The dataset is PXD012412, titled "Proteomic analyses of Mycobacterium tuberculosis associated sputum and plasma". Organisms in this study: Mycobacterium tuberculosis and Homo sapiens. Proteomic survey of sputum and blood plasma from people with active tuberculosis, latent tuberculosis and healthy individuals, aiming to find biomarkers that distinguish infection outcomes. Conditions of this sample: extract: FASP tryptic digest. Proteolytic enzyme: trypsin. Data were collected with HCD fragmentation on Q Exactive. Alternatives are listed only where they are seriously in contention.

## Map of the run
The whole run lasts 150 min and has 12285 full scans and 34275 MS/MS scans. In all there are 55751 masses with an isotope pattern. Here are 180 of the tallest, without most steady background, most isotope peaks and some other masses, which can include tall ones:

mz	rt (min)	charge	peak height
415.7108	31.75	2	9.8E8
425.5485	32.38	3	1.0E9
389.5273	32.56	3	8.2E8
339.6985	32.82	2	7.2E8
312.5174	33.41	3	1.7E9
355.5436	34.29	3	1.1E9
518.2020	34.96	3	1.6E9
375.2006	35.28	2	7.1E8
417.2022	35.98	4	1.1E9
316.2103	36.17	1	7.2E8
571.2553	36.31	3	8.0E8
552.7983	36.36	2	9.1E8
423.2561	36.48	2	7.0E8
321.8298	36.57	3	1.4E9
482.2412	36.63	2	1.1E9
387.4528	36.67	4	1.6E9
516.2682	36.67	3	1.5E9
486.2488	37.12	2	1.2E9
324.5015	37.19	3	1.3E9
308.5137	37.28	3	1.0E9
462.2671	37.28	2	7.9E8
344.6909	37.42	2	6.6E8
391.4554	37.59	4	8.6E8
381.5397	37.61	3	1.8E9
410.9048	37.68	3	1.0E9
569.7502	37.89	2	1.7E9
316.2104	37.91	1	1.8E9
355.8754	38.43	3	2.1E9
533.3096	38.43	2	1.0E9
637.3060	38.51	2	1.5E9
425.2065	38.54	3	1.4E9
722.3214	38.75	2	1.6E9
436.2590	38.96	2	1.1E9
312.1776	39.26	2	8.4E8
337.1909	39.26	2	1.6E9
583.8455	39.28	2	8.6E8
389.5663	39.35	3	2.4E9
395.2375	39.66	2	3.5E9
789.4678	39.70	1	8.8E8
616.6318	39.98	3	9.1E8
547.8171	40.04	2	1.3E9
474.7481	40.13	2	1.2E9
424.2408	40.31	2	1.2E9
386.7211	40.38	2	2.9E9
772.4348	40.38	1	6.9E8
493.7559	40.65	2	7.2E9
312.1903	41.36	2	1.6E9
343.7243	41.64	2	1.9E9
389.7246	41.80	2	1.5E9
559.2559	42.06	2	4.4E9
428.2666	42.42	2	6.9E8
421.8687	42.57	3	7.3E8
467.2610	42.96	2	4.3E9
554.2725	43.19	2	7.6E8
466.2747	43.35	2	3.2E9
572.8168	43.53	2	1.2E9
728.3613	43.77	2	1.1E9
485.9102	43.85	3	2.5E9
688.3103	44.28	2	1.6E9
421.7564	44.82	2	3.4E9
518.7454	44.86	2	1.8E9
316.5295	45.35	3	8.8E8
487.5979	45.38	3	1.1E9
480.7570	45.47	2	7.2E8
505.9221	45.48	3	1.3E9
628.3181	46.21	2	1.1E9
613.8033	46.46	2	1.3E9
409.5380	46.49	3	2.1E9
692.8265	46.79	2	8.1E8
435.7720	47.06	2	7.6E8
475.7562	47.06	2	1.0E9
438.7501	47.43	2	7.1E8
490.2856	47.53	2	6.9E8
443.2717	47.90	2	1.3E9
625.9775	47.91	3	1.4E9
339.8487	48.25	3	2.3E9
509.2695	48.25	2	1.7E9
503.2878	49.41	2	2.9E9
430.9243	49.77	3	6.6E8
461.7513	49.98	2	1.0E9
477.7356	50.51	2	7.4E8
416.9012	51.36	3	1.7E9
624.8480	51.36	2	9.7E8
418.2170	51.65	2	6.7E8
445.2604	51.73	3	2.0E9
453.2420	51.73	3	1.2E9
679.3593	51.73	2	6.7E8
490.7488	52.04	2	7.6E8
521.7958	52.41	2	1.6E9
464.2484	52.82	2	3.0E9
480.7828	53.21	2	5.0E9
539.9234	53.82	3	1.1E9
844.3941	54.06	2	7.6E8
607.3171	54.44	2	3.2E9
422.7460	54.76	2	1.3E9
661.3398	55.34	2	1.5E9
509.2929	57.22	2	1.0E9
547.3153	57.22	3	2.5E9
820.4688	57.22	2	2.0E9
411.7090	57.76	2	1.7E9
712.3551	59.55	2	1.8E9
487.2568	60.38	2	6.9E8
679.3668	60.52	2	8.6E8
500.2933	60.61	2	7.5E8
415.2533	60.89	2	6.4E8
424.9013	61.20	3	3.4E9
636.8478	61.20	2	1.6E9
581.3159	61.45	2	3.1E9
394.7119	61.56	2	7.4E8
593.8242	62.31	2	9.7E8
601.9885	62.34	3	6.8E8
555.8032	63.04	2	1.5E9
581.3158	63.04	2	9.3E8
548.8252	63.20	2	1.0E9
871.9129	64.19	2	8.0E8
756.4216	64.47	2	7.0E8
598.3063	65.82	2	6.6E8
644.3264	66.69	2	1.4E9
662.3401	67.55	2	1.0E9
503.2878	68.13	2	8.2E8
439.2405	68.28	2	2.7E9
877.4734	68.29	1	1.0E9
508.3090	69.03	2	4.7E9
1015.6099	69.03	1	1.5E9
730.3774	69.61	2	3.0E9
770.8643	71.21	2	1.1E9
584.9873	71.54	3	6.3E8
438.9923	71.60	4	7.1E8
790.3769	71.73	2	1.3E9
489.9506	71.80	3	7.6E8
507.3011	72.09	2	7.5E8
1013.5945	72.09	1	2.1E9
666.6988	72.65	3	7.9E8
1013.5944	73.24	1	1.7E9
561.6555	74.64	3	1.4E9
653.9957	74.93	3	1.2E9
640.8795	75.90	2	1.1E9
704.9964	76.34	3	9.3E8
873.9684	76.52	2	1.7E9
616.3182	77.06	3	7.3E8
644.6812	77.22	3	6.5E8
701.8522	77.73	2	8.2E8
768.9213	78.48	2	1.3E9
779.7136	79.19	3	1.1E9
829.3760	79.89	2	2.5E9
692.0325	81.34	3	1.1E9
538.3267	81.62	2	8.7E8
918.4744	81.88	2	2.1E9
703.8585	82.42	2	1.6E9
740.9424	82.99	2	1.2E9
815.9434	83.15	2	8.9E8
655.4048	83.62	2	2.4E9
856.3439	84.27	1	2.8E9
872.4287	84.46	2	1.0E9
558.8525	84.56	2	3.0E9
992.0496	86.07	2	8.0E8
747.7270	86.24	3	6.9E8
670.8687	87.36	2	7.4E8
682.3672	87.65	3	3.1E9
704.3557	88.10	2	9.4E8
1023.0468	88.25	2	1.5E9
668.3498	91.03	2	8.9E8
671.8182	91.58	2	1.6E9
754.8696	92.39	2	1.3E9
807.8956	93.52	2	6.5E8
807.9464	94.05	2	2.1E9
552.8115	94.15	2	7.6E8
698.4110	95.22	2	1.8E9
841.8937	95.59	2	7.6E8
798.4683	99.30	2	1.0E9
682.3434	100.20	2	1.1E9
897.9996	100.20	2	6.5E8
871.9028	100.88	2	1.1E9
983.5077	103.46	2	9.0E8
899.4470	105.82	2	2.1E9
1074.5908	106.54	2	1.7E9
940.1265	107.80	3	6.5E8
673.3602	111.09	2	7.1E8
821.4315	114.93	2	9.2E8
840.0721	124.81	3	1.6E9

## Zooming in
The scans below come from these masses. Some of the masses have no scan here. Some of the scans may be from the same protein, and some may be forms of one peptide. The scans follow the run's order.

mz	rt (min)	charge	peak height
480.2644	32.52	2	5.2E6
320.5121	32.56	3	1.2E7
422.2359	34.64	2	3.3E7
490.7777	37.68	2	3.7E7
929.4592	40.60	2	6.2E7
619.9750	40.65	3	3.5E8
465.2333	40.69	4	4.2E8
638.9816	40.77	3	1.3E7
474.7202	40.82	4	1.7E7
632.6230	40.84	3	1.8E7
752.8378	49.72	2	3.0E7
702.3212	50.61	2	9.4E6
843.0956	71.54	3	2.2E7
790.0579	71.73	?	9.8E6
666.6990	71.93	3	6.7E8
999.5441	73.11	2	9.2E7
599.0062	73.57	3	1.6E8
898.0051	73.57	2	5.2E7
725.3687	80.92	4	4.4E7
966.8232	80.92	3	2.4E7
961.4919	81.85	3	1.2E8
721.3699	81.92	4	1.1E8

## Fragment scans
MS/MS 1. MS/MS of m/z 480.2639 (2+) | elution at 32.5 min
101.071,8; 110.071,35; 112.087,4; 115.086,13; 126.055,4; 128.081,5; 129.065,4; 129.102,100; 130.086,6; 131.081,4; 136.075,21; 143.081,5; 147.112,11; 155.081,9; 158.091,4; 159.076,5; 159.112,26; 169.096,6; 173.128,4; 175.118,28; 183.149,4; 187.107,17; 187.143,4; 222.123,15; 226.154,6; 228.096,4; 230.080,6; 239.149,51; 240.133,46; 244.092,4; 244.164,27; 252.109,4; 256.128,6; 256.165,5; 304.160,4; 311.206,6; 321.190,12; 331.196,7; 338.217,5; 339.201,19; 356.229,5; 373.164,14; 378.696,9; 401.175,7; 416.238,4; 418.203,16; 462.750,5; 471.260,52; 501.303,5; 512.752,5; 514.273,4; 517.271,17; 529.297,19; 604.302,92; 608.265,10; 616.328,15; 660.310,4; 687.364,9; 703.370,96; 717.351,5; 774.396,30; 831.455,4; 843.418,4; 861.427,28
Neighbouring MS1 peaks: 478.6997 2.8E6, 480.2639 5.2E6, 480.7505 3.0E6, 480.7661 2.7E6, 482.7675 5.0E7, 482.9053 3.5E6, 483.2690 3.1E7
Assignments:
ion	m/z
y1 +R	175.118
y2 +E	304.160
y3 +N	418.203
y4 +V	517.271
y5 +S	604.302
y6 +V	703.370
y7^2+ +K	416.238
b3 +QKV	356.229
y1-NH3	158.091
y3-NH3	401.175
b2-H2O	239.149
b2-NH3	240.133
b3-H2O	338.217
b3-NH3	339.201
a1	101.071
precursor-H2O^2+	471.260
int(VS-CO)	159.112
int(VS-H2O)	169.096
int(VS)	187.107
int(NE)	244.092
immonium R-NH3	112.087
Shortlist:
1. QKVSVNER	very high

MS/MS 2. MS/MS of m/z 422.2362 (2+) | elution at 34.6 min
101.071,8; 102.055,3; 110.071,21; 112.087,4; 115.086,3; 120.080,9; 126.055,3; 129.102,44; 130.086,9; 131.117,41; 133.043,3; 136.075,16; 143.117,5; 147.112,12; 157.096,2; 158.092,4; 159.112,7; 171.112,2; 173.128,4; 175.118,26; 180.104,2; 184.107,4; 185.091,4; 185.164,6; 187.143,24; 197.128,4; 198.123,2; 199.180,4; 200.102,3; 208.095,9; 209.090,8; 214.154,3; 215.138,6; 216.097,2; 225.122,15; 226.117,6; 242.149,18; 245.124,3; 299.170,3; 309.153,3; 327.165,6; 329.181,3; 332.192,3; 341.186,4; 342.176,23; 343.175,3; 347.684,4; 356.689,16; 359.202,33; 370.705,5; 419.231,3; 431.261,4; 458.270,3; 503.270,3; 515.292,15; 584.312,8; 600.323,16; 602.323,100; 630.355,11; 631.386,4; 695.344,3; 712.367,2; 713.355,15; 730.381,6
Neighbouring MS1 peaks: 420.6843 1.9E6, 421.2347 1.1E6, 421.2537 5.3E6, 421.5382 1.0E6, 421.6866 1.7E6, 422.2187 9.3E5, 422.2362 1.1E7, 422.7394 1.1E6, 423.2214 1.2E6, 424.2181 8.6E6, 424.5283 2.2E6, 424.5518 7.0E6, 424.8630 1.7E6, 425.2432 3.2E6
Assignments:
ion	m/z
y1 +R	175.118
y5	602.323
y6 +Q	730.381
b2 +IQ	242.149
b3 +G	299.170
y1-NH3	158.092
y5-H2O	584.312
y6-H2O	712.367
y6-NH3	713.355
y6-H2O^2+	356.689
b2-NH3	225.122
a2	214.154
immonium Q	101.071
immonium E	102.055
immonium R-NH3	112.087
Shortlist:
1. IQGLEQR	low

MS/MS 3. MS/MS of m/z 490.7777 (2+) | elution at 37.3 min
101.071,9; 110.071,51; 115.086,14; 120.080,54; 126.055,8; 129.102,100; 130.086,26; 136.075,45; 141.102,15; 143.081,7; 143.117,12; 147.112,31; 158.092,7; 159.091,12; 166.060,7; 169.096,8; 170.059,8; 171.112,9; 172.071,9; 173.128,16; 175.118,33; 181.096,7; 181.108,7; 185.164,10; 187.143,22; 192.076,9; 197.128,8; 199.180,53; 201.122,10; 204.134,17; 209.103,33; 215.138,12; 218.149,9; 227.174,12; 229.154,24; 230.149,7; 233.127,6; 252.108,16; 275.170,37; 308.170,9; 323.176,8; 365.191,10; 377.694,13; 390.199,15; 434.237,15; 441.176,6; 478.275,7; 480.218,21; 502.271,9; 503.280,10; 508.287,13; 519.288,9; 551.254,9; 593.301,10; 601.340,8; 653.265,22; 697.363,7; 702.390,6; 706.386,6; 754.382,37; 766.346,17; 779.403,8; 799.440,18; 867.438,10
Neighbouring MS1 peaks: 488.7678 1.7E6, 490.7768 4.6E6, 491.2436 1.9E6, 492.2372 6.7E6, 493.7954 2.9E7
Assignments: no ion series assigned
Shortlist: no peptide assigned

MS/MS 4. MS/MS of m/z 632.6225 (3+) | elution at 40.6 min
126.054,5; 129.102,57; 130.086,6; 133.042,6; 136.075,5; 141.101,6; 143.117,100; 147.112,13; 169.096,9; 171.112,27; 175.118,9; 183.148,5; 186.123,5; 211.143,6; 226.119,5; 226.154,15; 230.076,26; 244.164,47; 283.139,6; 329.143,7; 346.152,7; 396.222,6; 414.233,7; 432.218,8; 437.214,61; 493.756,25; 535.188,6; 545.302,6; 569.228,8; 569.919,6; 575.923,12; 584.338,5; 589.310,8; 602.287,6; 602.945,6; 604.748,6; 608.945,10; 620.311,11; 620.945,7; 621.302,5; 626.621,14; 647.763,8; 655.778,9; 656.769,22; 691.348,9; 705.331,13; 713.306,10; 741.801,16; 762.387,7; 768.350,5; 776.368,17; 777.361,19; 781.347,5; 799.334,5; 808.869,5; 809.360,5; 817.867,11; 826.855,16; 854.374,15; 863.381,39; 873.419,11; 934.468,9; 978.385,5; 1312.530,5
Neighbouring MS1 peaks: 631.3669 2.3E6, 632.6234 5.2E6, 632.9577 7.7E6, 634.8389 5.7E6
Assignments:
ion	m/z
y1 +K	147.112
y2 +P	244.164
y5 +C(+57.02)GK	589.310
y11	1312.530
y11^2+	656.769
y12^2+ +L	713.306
y13^2+ +K	777.361
y15^2+ +GD	863.381
y15^3+	575.923
y16^3+ +V	608.945
b2 +AV	171.112
b6	584.338
b10^2+	569.228
b11^2+ +A	604.748
b15^2+	826.855
y1-H2O	129.102
y1-NH3	130.086
y2-H2O	226.154
y11-H2O^2+	647.763
y13-H2O^2+	768.350
y15-H2O^2+	854.374
a2	143.117
precursor-H2O^3+	626.621
int(LP-CO)	183.148
int(GK)	186.123
int(LP)	211.143
int(C(+57.02)GK)	346.152
int(GDKL)	414.233
immonium C(cam)	133.042
Shortlist:
1. AVGDKLPEC(+57.02)EAVC(+57.02)GKPK plus a calcium ion in place of two protons (+37.947 Da), site not determined	high

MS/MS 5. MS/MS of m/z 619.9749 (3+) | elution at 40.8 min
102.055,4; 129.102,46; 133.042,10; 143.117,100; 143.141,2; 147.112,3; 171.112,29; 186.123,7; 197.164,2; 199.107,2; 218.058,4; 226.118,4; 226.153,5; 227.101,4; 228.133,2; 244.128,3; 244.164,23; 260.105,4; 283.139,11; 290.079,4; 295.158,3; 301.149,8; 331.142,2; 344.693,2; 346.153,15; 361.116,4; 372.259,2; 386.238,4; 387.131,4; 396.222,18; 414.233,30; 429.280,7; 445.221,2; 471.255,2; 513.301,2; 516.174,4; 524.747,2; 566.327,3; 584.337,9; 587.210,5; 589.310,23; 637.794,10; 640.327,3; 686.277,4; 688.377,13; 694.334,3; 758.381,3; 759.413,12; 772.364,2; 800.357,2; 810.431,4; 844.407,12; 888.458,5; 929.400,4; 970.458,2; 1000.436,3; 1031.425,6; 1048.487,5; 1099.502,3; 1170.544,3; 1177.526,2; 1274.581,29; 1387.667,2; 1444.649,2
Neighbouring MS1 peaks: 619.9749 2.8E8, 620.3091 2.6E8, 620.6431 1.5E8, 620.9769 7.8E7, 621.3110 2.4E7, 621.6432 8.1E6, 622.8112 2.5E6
Relative to scan 4, this peptide measures about 37.94 Da lighter. The peaks in common include scan 4's b2, b6, y1, y2 and y5. Moved by the same mass, divided by the ion's charge: that scan's y11 to 1274.581, y11^2+ to 637.794, y12^2+ to 694.334, y13^2+ to 758.381, y15^2+ to 844.407.
Assignments:
ion	m/z
y1 +K	147.112
y2 +P	244.164
y3 +K	372.259
y4 +G	429.280
y5 +C(+57.02)	589.310
y5^2+	295.158
y6 +V	688.377
y6^2+	344.693
y7 +A	759.413
y8 +E	888.458
y9 +C(+57.02)	1048.487
y9^2+	524.747
y10 +E	1177.526
y11 +P	1274.581
y11^2+	637.794
y12 +L	1387.667
y12^2+	694.334
y13^2+ +K	758.381
y15^2+ +GD	844.407
b2 +AV	171.112
b3 +G	228.133
b5 +DK	471.255
b6 +L	584.337
b8 +PE	810.431
b9 +C(+57.02)	970.458
b10 +E	1099.502
b11 +A	1170.544
y1-H2O	129.102
y2-H2O	226.153
b6-H2O	566.327
a2	143.117
int(GK)	186.123
int(PE-CO)	199.107
int(C(+57.02)G)	218.058
int(PE)	227.101
int(DK)	244.128
int(VC(+57.02))	260.105
int(EC(+57.02))	290.079
int(GDK)	301.149
int(AVC(+57.02))	331.142
int(C(+57.02)GK)	346.153
int(C(+57.02)EA)	361.116
int(PEC(+57.02))	387.131
int(GDKL)	414.233
int(VC(+57.02)GK)	445.221
int(PEC(+57.02)E)	516.174
int(PEC(+57.02)EA)	587.210
int(PEC(+57.02)EAV)	686.277
immonium E	102.055
immonium C(cam)	133.042
Shortlist:
1. AVGDKLPEC(+57.02)EAVC(+57.02)GKPK	very high

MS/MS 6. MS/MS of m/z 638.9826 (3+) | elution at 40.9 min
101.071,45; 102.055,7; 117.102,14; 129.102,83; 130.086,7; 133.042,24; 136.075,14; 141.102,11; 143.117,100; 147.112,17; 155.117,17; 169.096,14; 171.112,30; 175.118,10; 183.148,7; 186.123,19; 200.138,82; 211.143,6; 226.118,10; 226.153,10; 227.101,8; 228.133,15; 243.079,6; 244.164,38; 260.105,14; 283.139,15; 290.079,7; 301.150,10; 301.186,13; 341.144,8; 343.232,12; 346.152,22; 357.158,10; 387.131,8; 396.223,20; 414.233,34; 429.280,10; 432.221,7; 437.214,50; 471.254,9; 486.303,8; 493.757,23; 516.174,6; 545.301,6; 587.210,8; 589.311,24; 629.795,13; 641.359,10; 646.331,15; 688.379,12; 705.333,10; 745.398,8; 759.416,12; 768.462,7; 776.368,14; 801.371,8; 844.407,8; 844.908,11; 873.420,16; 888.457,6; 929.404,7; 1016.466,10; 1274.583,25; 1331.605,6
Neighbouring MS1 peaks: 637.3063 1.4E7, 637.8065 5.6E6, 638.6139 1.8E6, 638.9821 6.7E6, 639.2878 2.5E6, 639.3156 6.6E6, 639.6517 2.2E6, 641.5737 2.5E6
Assignments:
ion	m/z
y1 +K	147.112
y2 +P	244.164
y4 +GK	429.280
y5 +C(+57.02)	589.311
y6 +V	688.379
y7 +A	759.416
y8 +E	888.457
y11 +PEC(+57.02)	1274.583
y14^2+ +DK(+57.02)L	844.407
b2 +AV	171.112
b3 +G	228.133
b6 +DK(+57.02)L	641.359
y1-H2O	129.102
y1-NH3	130.086
y2-H2O	226.153
a2	143.117
a3	200.138
int(C(+57.02)GK)	346.152
int(PEC(+57.02))	387.131
int(DK(+57.02)L)	414.233
int(GDK(+57.02)L)	471.254
int(PEC(+57.02)E)	516.174
int(PEC(+57.02)EA)	587.210
immonium E	102.055
immonium C(cam)	133.042
y14^2+ iso1	844.908
Shortlist:
1. AVGDK(+57.02)LPEC(+57.02)EAVC(+57.02)GKPK	low
2. (+57.02)-AVGDKLPEC(+57.02)EAVC(+57.02)GKPK	very low
3. AVGD(+57.02)KLPEC(+57.02)EAVC(+57.02)GKPK	very low

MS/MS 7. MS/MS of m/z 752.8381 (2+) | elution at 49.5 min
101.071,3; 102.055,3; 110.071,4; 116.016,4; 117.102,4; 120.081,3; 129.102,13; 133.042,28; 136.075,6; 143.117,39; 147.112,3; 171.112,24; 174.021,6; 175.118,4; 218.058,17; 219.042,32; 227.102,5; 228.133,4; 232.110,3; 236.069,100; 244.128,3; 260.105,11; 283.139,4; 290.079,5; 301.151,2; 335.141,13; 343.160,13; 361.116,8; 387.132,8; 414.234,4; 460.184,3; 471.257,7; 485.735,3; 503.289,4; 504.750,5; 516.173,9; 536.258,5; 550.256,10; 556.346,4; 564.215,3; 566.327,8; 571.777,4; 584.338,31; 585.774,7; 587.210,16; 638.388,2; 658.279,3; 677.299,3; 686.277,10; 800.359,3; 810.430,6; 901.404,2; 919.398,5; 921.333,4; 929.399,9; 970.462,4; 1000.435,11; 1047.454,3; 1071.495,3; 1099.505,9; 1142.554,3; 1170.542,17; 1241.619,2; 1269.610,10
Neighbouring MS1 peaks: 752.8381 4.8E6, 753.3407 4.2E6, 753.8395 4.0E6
Compared with scan 5, the neutral mass is about 353.24 Da lighter. Recurring here: that scan's b2, b3, b5, b6, b8, b9, b10 and b11. Moved by the same mass: that scan's y5 to 236.069 (y2 here), y11 to 921.333 (y8 here).
Assignments:
ion	m/z
y2 +C(+57.02)G	236.069
y8	921.333
b2 +AV	171.112
b3 +G	228.133
b4 +D	343.160
b5 +K	471.257
b6 +L	584.338
b8 +PE	810.430
b9 +C(+57.02)	970.462
b9^2+	485.735
b10 +E	1099.505
b10^2+	550.256
b11 +A	1170.542
b11^2+	585.774
b12 +V	1269.610
y2-H2O	218.058
b6-H2O	566.327
a2	143.117
a6	556.346
a11	1142.554
a12	1241.619
int(PE)	227.102
int(VC(+57.02)-CO)	232.110
int(DK)	244.128
int(VC(+57.02))	260.105
int(EC(+57.02))	290.079
int(GDK)	301.151
int(C(+57.02)EA)	361.116
int(PEC(+57.02))	387.132
int(GDKL)	414.234
int(C(+57.02)EAV)	460.184
int(PEC(+57.02)E)	516.173
int(PEC(+57.02)EA)	587.210
int(PEC(+57.02)EAV)	686.277
immonium E	102.055
immonium C(cam)	133.042
Shortlist:
1. AVGDKLPEC(+57.02)EAVC(+57.02)G	very high

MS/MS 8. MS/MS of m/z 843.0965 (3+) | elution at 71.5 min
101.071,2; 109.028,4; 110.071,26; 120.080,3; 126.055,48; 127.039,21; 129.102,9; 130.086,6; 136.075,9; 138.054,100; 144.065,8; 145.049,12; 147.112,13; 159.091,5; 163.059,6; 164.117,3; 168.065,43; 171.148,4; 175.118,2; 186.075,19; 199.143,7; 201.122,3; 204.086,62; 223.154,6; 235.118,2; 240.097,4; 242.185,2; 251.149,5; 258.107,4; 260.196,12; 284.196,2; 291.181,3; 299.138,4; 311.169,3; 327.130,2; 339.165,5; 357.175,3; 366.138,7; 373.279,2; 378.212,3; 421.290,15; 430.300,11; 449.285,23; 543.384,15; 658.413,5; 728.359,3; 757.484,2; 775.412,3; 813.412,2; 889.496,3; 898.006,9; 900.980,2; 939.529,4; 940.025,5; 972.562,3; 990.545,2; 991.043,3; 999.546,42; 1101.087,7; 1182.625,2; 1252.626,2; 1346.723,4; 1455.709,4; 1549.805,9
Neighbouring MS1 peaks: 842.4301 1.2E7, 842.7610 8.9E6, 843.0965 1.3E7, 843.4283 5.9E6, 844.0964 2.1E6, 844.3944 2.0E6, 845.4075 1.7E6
Assignments:
ion	m/z
y1 +K	147.112
y2 +I	260.196
y3 +L	373.279
y4 +G	430.300
y5 +I	543.384
y6 +D	658.413
y7 +V	757.484
y9 +SQ	972.562
y12 +PNY	1346.723
b2 +VV	199.143
b4 +LH	449.285
b11	1252.626
y1-H2O	129.102
y1-NH3	130.086
y2-H2O	242.185
a2	171.148
a4	421.290
oxonium HexNAc fragment	138.054
oxonium HexNAc fragment	144.065
oxonium HexNAc-2H2O	168.065
oxonium HexNAc-H2O	186.075
oxonium HexNAc	204.086
oxonium HexHexNAc	366.138
Y0^2+	898.006
Y1^2+	999.546
Y2^2+	1101.087
int(LH-CO)	223.154
int(HP)	235.118
int(LH)	251.149
int(IGL)	284.196
immonium Q	101.071
immonium H	110.071
immonium Y	136.075
Shortlist:
1. VVLHPN(+730.26)YSQVDIGLIK selected as M+2	high

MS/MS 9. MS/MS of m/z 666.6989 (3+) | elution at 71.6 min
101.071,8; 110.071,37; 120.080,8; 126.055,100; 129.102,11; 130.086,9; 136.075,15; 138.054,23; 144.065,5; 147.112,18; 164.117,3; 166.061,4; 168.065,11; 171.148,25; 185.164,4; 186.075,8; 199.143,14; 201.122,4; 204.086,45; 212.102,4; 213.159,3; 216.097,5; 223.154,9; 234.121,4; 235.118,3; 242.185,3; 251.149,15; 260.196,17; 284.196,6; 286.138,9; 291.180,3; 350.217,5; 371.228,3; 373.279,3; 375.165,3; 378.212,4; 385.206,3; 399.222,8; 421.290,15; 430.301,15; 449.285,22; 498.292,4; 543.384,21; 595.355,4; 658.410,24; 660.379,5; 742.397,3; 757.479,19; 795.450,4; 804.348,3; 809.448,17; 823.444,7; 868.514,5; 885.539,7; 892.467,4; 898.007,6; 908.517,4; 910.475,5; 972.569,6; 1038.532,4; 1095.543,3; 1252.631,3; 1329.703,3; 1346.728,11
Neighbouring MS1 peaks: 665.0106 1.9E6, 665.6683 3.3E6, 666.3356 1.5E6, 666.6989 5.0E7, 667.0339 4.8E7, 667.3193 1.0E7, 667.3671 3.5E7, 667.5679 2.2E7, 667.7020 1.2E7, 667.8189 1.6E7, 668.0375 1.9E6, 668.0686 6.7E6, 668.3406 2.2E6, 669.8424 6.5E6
Assignments:
ion	m/z
y1 +K	147.112
y2 +I	260.196
y3 +L	373.279
y4 +G	430.301
y5 +I	543.384
y6 +D	658.410
y7 +V	757.479
y8 +Q	885.539
b2 +VV	199.143
b4 +LH	449.285
b6 +PN	660.379
b7 +Y	823.444
y1-H2O	129.102
y1-NH3	130.086
y2-H2O	242.185
y8-NH3	868.514
b8-H2O	1095.543
a2	171.148
a4	421.290
a7	795.450
int(IGL)	284.196
int(DIG)	286.138
int(VLH)	350.217
int(PNY)	375.165
int(VDIG)	385.206
int(DIGL)	399.222
immonium Q	101.071
immonium H	110.071
immonium Y	136.075
Shortlist:
1. VVLHPNYS(+203.08)QVDIGLIK	moderate
2. VVLHPN(+203.08)YSQVDIGLIK	very low

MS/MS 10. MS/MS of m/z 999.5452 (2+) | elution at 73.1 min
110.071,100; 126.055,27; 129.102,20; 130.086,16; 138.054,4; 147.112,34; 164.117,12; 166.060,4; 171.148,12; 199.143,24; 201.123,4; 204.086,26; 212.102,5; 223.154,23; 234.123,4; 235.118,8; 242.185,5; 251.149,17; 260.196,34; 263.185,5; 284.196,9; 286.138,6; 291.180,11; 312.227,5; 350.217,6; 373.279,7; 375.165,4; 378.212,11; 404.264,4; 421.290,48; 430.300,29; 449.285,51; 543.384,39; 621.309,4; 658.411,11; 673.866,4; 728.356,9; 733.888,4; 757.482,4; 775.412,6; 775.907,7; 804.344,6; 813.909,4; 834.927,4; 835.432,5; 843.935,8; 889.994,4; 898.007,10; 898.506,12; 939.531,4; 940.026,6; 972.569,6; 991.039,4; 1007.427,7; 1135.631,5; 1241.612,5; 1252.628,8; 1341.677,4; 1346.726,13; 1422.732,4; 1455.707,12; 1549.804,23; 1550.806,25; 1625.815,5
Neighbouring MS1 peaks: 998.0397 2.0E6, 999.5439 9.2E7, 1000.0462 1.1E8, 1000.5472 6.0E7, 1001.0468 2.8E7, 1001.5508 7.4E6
Assignments:
ion	m/z
y1 +K	147.112
y2 +I	260.196
y3 +L	373.279
y4 +G	430.300
y5 +I	543.384
y6 +D	658.411
y7 +V	757.482
y9 +SQ	972.569
y10 +Y	1135.631
y12 +PN(+203.08)	1549.804
y12^2+	775.412
y13^2+ +H	843.935
b2 +VV	199.143
b3 +L	312.227
b4 +H	449.285
b9	1241.612
b9^2+	621.309
b11 +VD	1455.707
b11^2+	728.356
b13 +IG	1625.815
y1-H2O	129.102
y1-NH3	130.086
y2-H2O	242.185
y13-H2O^2+	834.927
a2	171.148
a4	421.290
precursor-NH3^2+	991.039
int(LH-CO)	223.154
int(HP)	235.118
int(LH)	251.149
int(IGL)	284.196
int(DIG)	286.138
int(VLH)	350.217
immonium H	110.071
y12^2+ iso1	775.907
y13-H2O^2+ iso1	835.432
y12 iso1	1550.806
Shortlist:
1. VVLHPN(+203.08)YSQVDIGLIK	high

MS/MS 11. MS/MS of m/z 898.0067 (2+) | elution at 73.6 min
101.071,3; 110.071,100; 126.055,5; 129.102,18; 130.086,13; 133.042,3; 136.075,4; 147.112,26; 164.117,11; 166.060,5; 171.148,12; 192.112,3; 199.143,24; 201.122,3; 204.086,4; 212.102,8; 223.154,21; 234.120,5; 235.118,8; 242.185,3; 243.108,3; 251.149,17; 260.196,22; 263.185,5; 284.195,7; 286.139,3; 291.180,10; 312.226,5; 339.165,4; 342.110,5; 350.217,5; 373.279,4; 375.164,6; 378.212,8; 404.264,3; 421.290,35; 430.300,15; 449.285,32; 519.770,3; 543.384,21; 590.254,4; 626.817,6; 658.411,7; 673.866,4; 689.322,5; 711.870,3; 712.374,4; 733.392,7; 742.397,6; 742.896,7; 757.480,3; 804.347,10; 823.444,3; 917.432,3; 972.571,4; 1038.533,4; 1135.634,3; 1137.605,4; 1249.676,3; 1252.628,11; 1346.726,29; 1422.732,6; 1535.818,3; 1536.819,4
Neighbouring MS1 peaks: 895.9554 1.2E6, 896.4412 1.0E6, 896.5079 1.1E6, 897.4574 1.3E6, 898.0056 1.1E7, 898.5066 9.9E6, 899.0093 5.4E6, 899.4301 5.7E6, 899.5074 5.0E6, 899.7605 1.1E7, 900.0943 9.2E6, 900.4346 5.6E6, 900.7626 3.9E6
Compared with scan 10, the neutral mass is about 203.08 Da lighter. Shared peaks include that scan's y2, y3, y4, y5, y6, y7, y9 and y10. Moved by the same mass, divided by the ion's charge: scan 10's b9 to 1038.533, b9^2+ to 519.770, b11 to 1252.628, b11^2+ to 626.817, b13 to 1422.732.
Assignments:
ion	m/z
y1 +K	147.112
y2 +I	260.196
y3 +L	373.279
y4 +G	430.300
y5 +I	543.384
y6 +D	658.411
y7 +V	757.480
y9 +SQ	972.571
y10 +Y	1135.634
y11 +N	1249.676
y12 +P	1346.726
y12^2+	673.866
y13^2+ +H	742.397
b2 +VV	199.143
b3 +L	312.226
b4 +H	449.285
b7 +PNY	823.444
b9 +SQ	1038.533
b9^2+	519.770
b10 +V	1137.605
b11 +D	1252.628
b11^2+	626.817
b13 +IG	1422.732
b13^2+	711.870
b14 +L	1535.818
y1-H2O	129.102
y1-NH3	130.086
y2-H2O	242.185
y13-H2O^2+	733.392
a2	171.148
a4	421.290
int(PN)	212.102
int(LH-CO)	223.154
int(HP)	235.118
int(LH)	251.149
int(IGL)	284.195
int(DIG)	286.139
int(VLH)	350.217
int(PNY)	375.164
int(PNYSQ)	590.254
int(PNYSQV)	689.322
immonium Q	101.071
immonium H	110.071
immonium Y	136.075
b13^2+ iso1	712.374
y13^2+ iso1	742.896
b14 iso1	1536.819
Shortlist:
1. VVLHPNYSQVDIGLIK	very high

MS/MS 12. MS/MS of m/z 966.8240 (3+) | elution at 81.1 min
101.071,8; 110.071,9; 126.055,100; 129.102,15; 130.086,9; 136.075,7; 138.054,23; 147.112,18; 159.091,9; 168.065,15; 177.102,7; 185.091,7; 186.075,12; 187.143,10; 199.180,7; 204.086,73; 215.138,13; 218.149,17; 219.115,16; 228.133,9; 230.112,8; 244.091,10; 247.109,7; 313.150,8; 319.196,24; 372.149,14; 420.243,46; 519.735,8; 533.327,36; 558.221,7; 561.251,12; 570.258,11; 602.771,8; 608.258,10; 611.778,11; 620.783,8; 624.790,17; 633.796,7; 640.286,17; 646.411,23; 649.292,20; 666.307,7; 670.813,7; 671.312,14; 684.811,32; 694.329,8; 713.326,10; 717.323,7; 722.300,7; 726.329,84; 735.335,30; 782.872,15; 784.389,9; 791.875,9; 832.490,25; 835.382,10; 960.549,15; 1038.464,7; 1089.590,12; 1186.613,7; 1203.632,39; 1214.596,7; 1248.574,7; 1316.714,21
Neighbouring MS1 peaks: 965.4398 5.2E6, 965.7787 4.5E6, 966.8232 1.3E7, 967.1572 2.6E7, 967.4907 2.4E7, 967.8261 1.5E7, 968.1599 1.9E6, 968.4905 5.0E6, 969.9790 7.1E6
Assignments:
ion	m/z
y1 +K	147.112
y2 +A	218.149
y3 +T	319.196
y4 +T	420.243
y5 +L	533.327
y6 +L	646.411
y7 +W	832.490
y8 +Q	960.549
y9 +E	1089.590
y10 +N	1203.632
y11 +I	1316.714
b2 +M(+15.99)V	247.109
b5 +SHH	608.258
b7 +N(+203.08)L	1038.464
b7^2+	519.735
b8^2+ +T	570.258
b9^2+ +T	620.783
b10^2+ +G	649.292
b11^2+ +A	684.811
b12^2+ +T	735.335
b13^2+ +L	791.875
y1-H2O	129.102
y1-NH3	130.086
y10-NH3	1186.613
b8-H2O^2+	561.251
b9-H2O^2+	611.778
b10-H2O^2+	640.286
b12-H2O^2+	726.329
b13-H2O^2+	782.872
a2	219.115
int(LT-CO)	187.143
int(LT)	215.138
int(IN)	228.133
int(TGA)	230.112
int(NE)	244.091
int(NEQ)	372.149
immonium Q	101.071
immonium H	110.071
immonium W	159.091
Shortlist:
1. M(+15.99)VSHHN(+203.08)LTTGATLINEQWLLTTAK	low
2. M(+15.99)VSHHNLT(+203.08)TGATLINEQWLLTTAK	very low

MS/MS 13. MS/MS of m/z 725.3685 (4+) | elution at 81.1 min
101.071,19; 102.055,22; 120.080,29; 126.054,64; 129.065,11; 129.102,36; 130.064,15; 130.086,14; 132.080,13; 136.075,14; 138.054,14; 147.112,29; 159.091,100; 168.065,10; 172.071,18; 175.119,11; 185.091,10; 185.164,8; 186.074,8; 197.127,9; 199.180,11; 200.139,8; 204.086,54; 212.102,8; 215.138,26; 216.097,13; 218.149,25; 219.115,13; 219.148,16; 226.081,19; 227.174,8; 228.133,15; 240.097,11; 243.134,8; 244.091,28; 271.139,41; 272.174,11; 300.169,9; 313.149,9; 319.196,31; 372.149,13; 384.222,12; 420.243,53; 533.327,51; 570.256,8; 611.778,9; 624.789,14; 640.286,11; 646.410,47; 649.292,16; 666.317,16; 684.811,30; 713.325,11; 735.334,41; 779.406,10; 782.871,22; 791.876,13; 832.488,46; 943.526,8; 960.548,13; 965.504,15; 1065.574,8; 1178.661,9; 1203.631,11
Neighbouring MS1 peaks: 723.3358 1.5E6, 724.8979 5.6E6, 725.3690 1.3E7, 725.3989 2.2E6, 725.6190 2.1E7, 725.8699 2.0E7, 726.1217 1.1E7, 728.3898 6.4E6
Assignments:
ion	m/z
y1 +K	147.112
y2 +A	218.149
y3 +T	319.196
y4 +T	420.243
y5 +L	533.327
y6 +L	646.410
y7 +W	832.488
y8 +Q	960.548
y10 +NE	1203.631
b8^2+	570.256
b10^2+ +TG	649.292
b11^2+ +A	684.811
b12^2+ +T	735.334
b13^2+ +L	791.876
y1-H2O	129.102
y1-NH3	130.086
y2-H2O	200.139
y8-NH3	943.526
b9-H2O^2+	611.778
b10-H2O^2+	640.286
b13-H2O^2+	782.871
a2	219.115
int(GA)	129.065
int(LT-H2O)	197.127
int(LI-CO)	199.180
int(LT)	215.138
int(NE-CO)	216.097
int(NE-H2O)	226.081
int(LI)	227.174
int(IN)	228.133
int(NE)	244.091
int(WL-CO)	272.174
int(WL)	300.169
int(NEQ)	372.149
immonium Q	101.071
immonium E	102.055
immonium W	159.091
Shortlist:
1. M(+15.99)VSHHN(+203.08)LTTGATLINEQWLLTTAK	moderate
2. M(+15.99)VS(+203.08)HHNLTTGATLINEQWLLTTAK	very low
3. M(+15.99)VSHHNLT(+203.08)TGATLINEQWLLTTAK	very low

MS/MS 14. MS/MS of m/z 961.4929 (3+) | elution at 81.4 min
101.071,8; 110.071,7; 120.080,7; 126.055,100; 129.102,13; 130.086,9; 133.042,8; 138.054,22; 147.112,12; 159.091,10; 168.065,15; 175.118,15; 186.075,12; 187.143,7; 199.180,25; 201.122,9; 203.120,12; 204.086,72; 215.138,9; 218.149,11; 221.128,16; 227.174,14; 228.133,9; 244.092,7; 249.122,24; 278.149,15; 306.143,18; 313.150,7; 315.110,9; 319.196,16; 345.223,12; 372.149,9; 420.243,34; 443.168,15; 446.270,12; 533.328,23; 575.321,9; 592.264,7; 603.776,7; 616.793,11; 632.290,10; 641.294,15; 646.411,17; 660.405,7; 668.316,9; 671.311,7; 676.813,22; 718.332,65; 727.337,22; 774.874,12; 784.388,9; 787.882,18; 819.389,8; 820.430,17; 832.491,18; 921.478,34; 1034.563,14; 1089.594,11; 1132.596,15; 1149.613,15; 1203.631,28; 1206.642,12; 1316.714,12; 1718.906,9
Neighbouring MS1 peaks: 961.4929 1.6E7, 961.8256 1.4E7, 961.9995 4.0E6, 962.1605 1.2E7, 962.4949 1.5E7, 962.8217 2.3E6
Assignments:
ion	m/z
y1 +K	147.112
y2 +A	218.149
y3 +T	319.196
y4 +T	420.243
y5 +L	533.328
y6 +L	646.411
y7 +W	832.491
y9 +EQ	1089.594
y10 +N	1203.631
y11 +I	1316.714
b5	592.264
b7 +NL	819.389
b10^2+ +TT(+203.08)G	641.294
b11^2+ +A	676.813
b12^2+ +T	727.337
y1-H2O	129.102
y1-NH3	130.086
y2-NH3	201.122
b9-H2O^2+	603.776
b10-H2O^2+	632.290
b12-H2O^2+	718.332
b13-H2O^2+	774.874
a2	203.120
int(NEQ)	372.149
immonium Q	101.071
immonium H	110.071
immonium W	159.091
Shortlist:
1. MVSHHNLTT(+203.08)GATLINEQWLLTTAK	low
2. MVSHHNLT(+203.08)TGATLINEQWLLTTAK	low
3. MVSHHN(+203.08)LTTGATLINEQWLLTTAK	very low

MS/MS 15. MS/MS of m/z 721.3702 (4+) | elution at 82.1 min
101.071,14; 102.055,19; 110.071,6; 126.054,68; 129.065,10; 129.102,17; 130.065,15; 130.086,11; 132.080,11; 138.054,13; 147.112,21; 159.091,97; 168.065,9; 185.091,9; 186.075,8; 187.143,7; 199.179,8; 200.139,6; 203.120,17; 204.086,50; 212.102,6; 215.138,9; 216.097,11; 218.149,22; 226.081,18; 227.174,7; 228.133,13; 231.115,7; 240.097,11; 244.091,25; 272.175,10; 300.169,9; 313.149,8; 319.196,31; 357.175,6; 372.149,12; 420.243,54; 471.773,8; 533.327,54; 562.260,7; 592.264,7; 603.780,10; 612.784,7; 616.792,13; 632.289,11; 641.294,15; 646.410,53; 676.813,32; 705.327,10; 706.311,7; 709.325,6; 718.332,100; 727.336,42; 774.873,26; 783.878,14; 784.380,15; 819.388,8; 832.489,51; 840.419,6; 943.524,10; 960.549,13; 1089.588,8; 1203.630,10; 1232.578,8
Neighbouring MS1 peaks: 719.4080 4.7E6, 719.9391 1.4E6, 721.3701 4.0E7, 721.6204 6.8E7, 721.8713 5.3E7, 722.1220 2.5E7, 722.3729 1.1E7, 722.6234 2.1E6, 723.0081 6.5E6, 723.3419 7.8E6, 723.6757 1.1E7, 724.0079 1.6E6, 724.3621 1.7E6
Assignments: no ion series assigned
Shortlist: no reliable match

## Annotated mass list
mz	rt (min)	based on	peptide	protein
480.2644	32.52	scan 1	QKVSVNER	HP
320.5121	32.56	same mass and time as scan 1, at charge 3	QKVSVNER	HP
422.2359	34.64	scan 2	IQGLEQR (uncertain)	-
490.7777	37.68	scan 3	unknown	-
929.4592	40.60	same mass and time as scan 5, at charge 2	AVGDKLPEC(+57.02)EAVC(+57.02)GKPK	HP (or a close relative)
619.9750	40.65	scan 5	AVGDKLPEC(+57.02)EAVC(+57.02)GKPK	HP (or a close relative)
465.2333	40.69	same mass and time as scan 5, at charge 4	AVGDKLPEC(+57.02)EAVC(+57.02)GKPK	HP (or a close relative)
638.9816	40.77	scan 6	AVGDK(+57.02)LPEC(+57.02)EAVC(+57.02)GKPK (only a guess)	HP (or a close relative), if the peptide is right
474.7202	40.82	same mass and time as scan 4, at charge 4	AVGDKLPEC(+57.02)EAVC(+57.02)GKPK + a calcium ion in place of two protons (+37.947 Da) (site open)	HP (or a close relative)
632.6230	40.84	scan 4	AVGDKLPEC(+57.02)EAVC(+57.02)GKPK and a calcium ion in place of two protons (+37.947 Da), position not fixed by the fragments	HP (or a close relative)
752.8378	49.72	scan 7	AVGDKLPEC(+57.02)EAVC(+57.02)G	HP (or a close relative)
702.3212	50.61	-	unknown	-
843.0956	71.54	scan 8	VVLHPN(+730.26)YSQVDIGLIK selected as M+2	HP
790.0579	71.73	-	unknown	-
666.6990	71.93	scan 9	VVLHPNYS(+203.08)QVDIGLIK (uncertain)	HP, if the peptide is right
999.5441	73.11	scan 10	VVLHPN(+203.08)YSQVDIGLIK	HP
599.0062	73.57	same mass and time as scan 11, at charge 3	VVLHPNYSQVDIGLIK	HP
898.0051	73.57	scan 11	VVLHPNYSQVDIGLIK	HP
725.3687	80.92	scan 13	M(+15.99)VSHHN(+203.08)LTTGATLINEQWLLTTAK (site uncertain)	HP (or a close relative)
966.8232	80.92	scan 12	M(+15.99)VSHHN(+203.08)LTTGATLINEQWLLTTAK (uncertain)	HP (or a close relative), if the peptide is right
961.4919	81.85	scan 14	MVSHHNLTT(+203.08)GATLINEQWLLTTAK (site uncertain)	HP (or a close relative)
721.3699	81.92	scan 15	unknown	-

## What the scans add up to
- Scans 1, 4, 5, 7, 8, 10, 11, 13 and 14: 5 peptides of Haptoglobin (HP, P00738). These scans cover residues 137-153, 179-202, 236-251 and 254-261 of its 406 residues. 3 of the peptides could also come from a close relative. Scans 6, 9 and 12 may belong here too.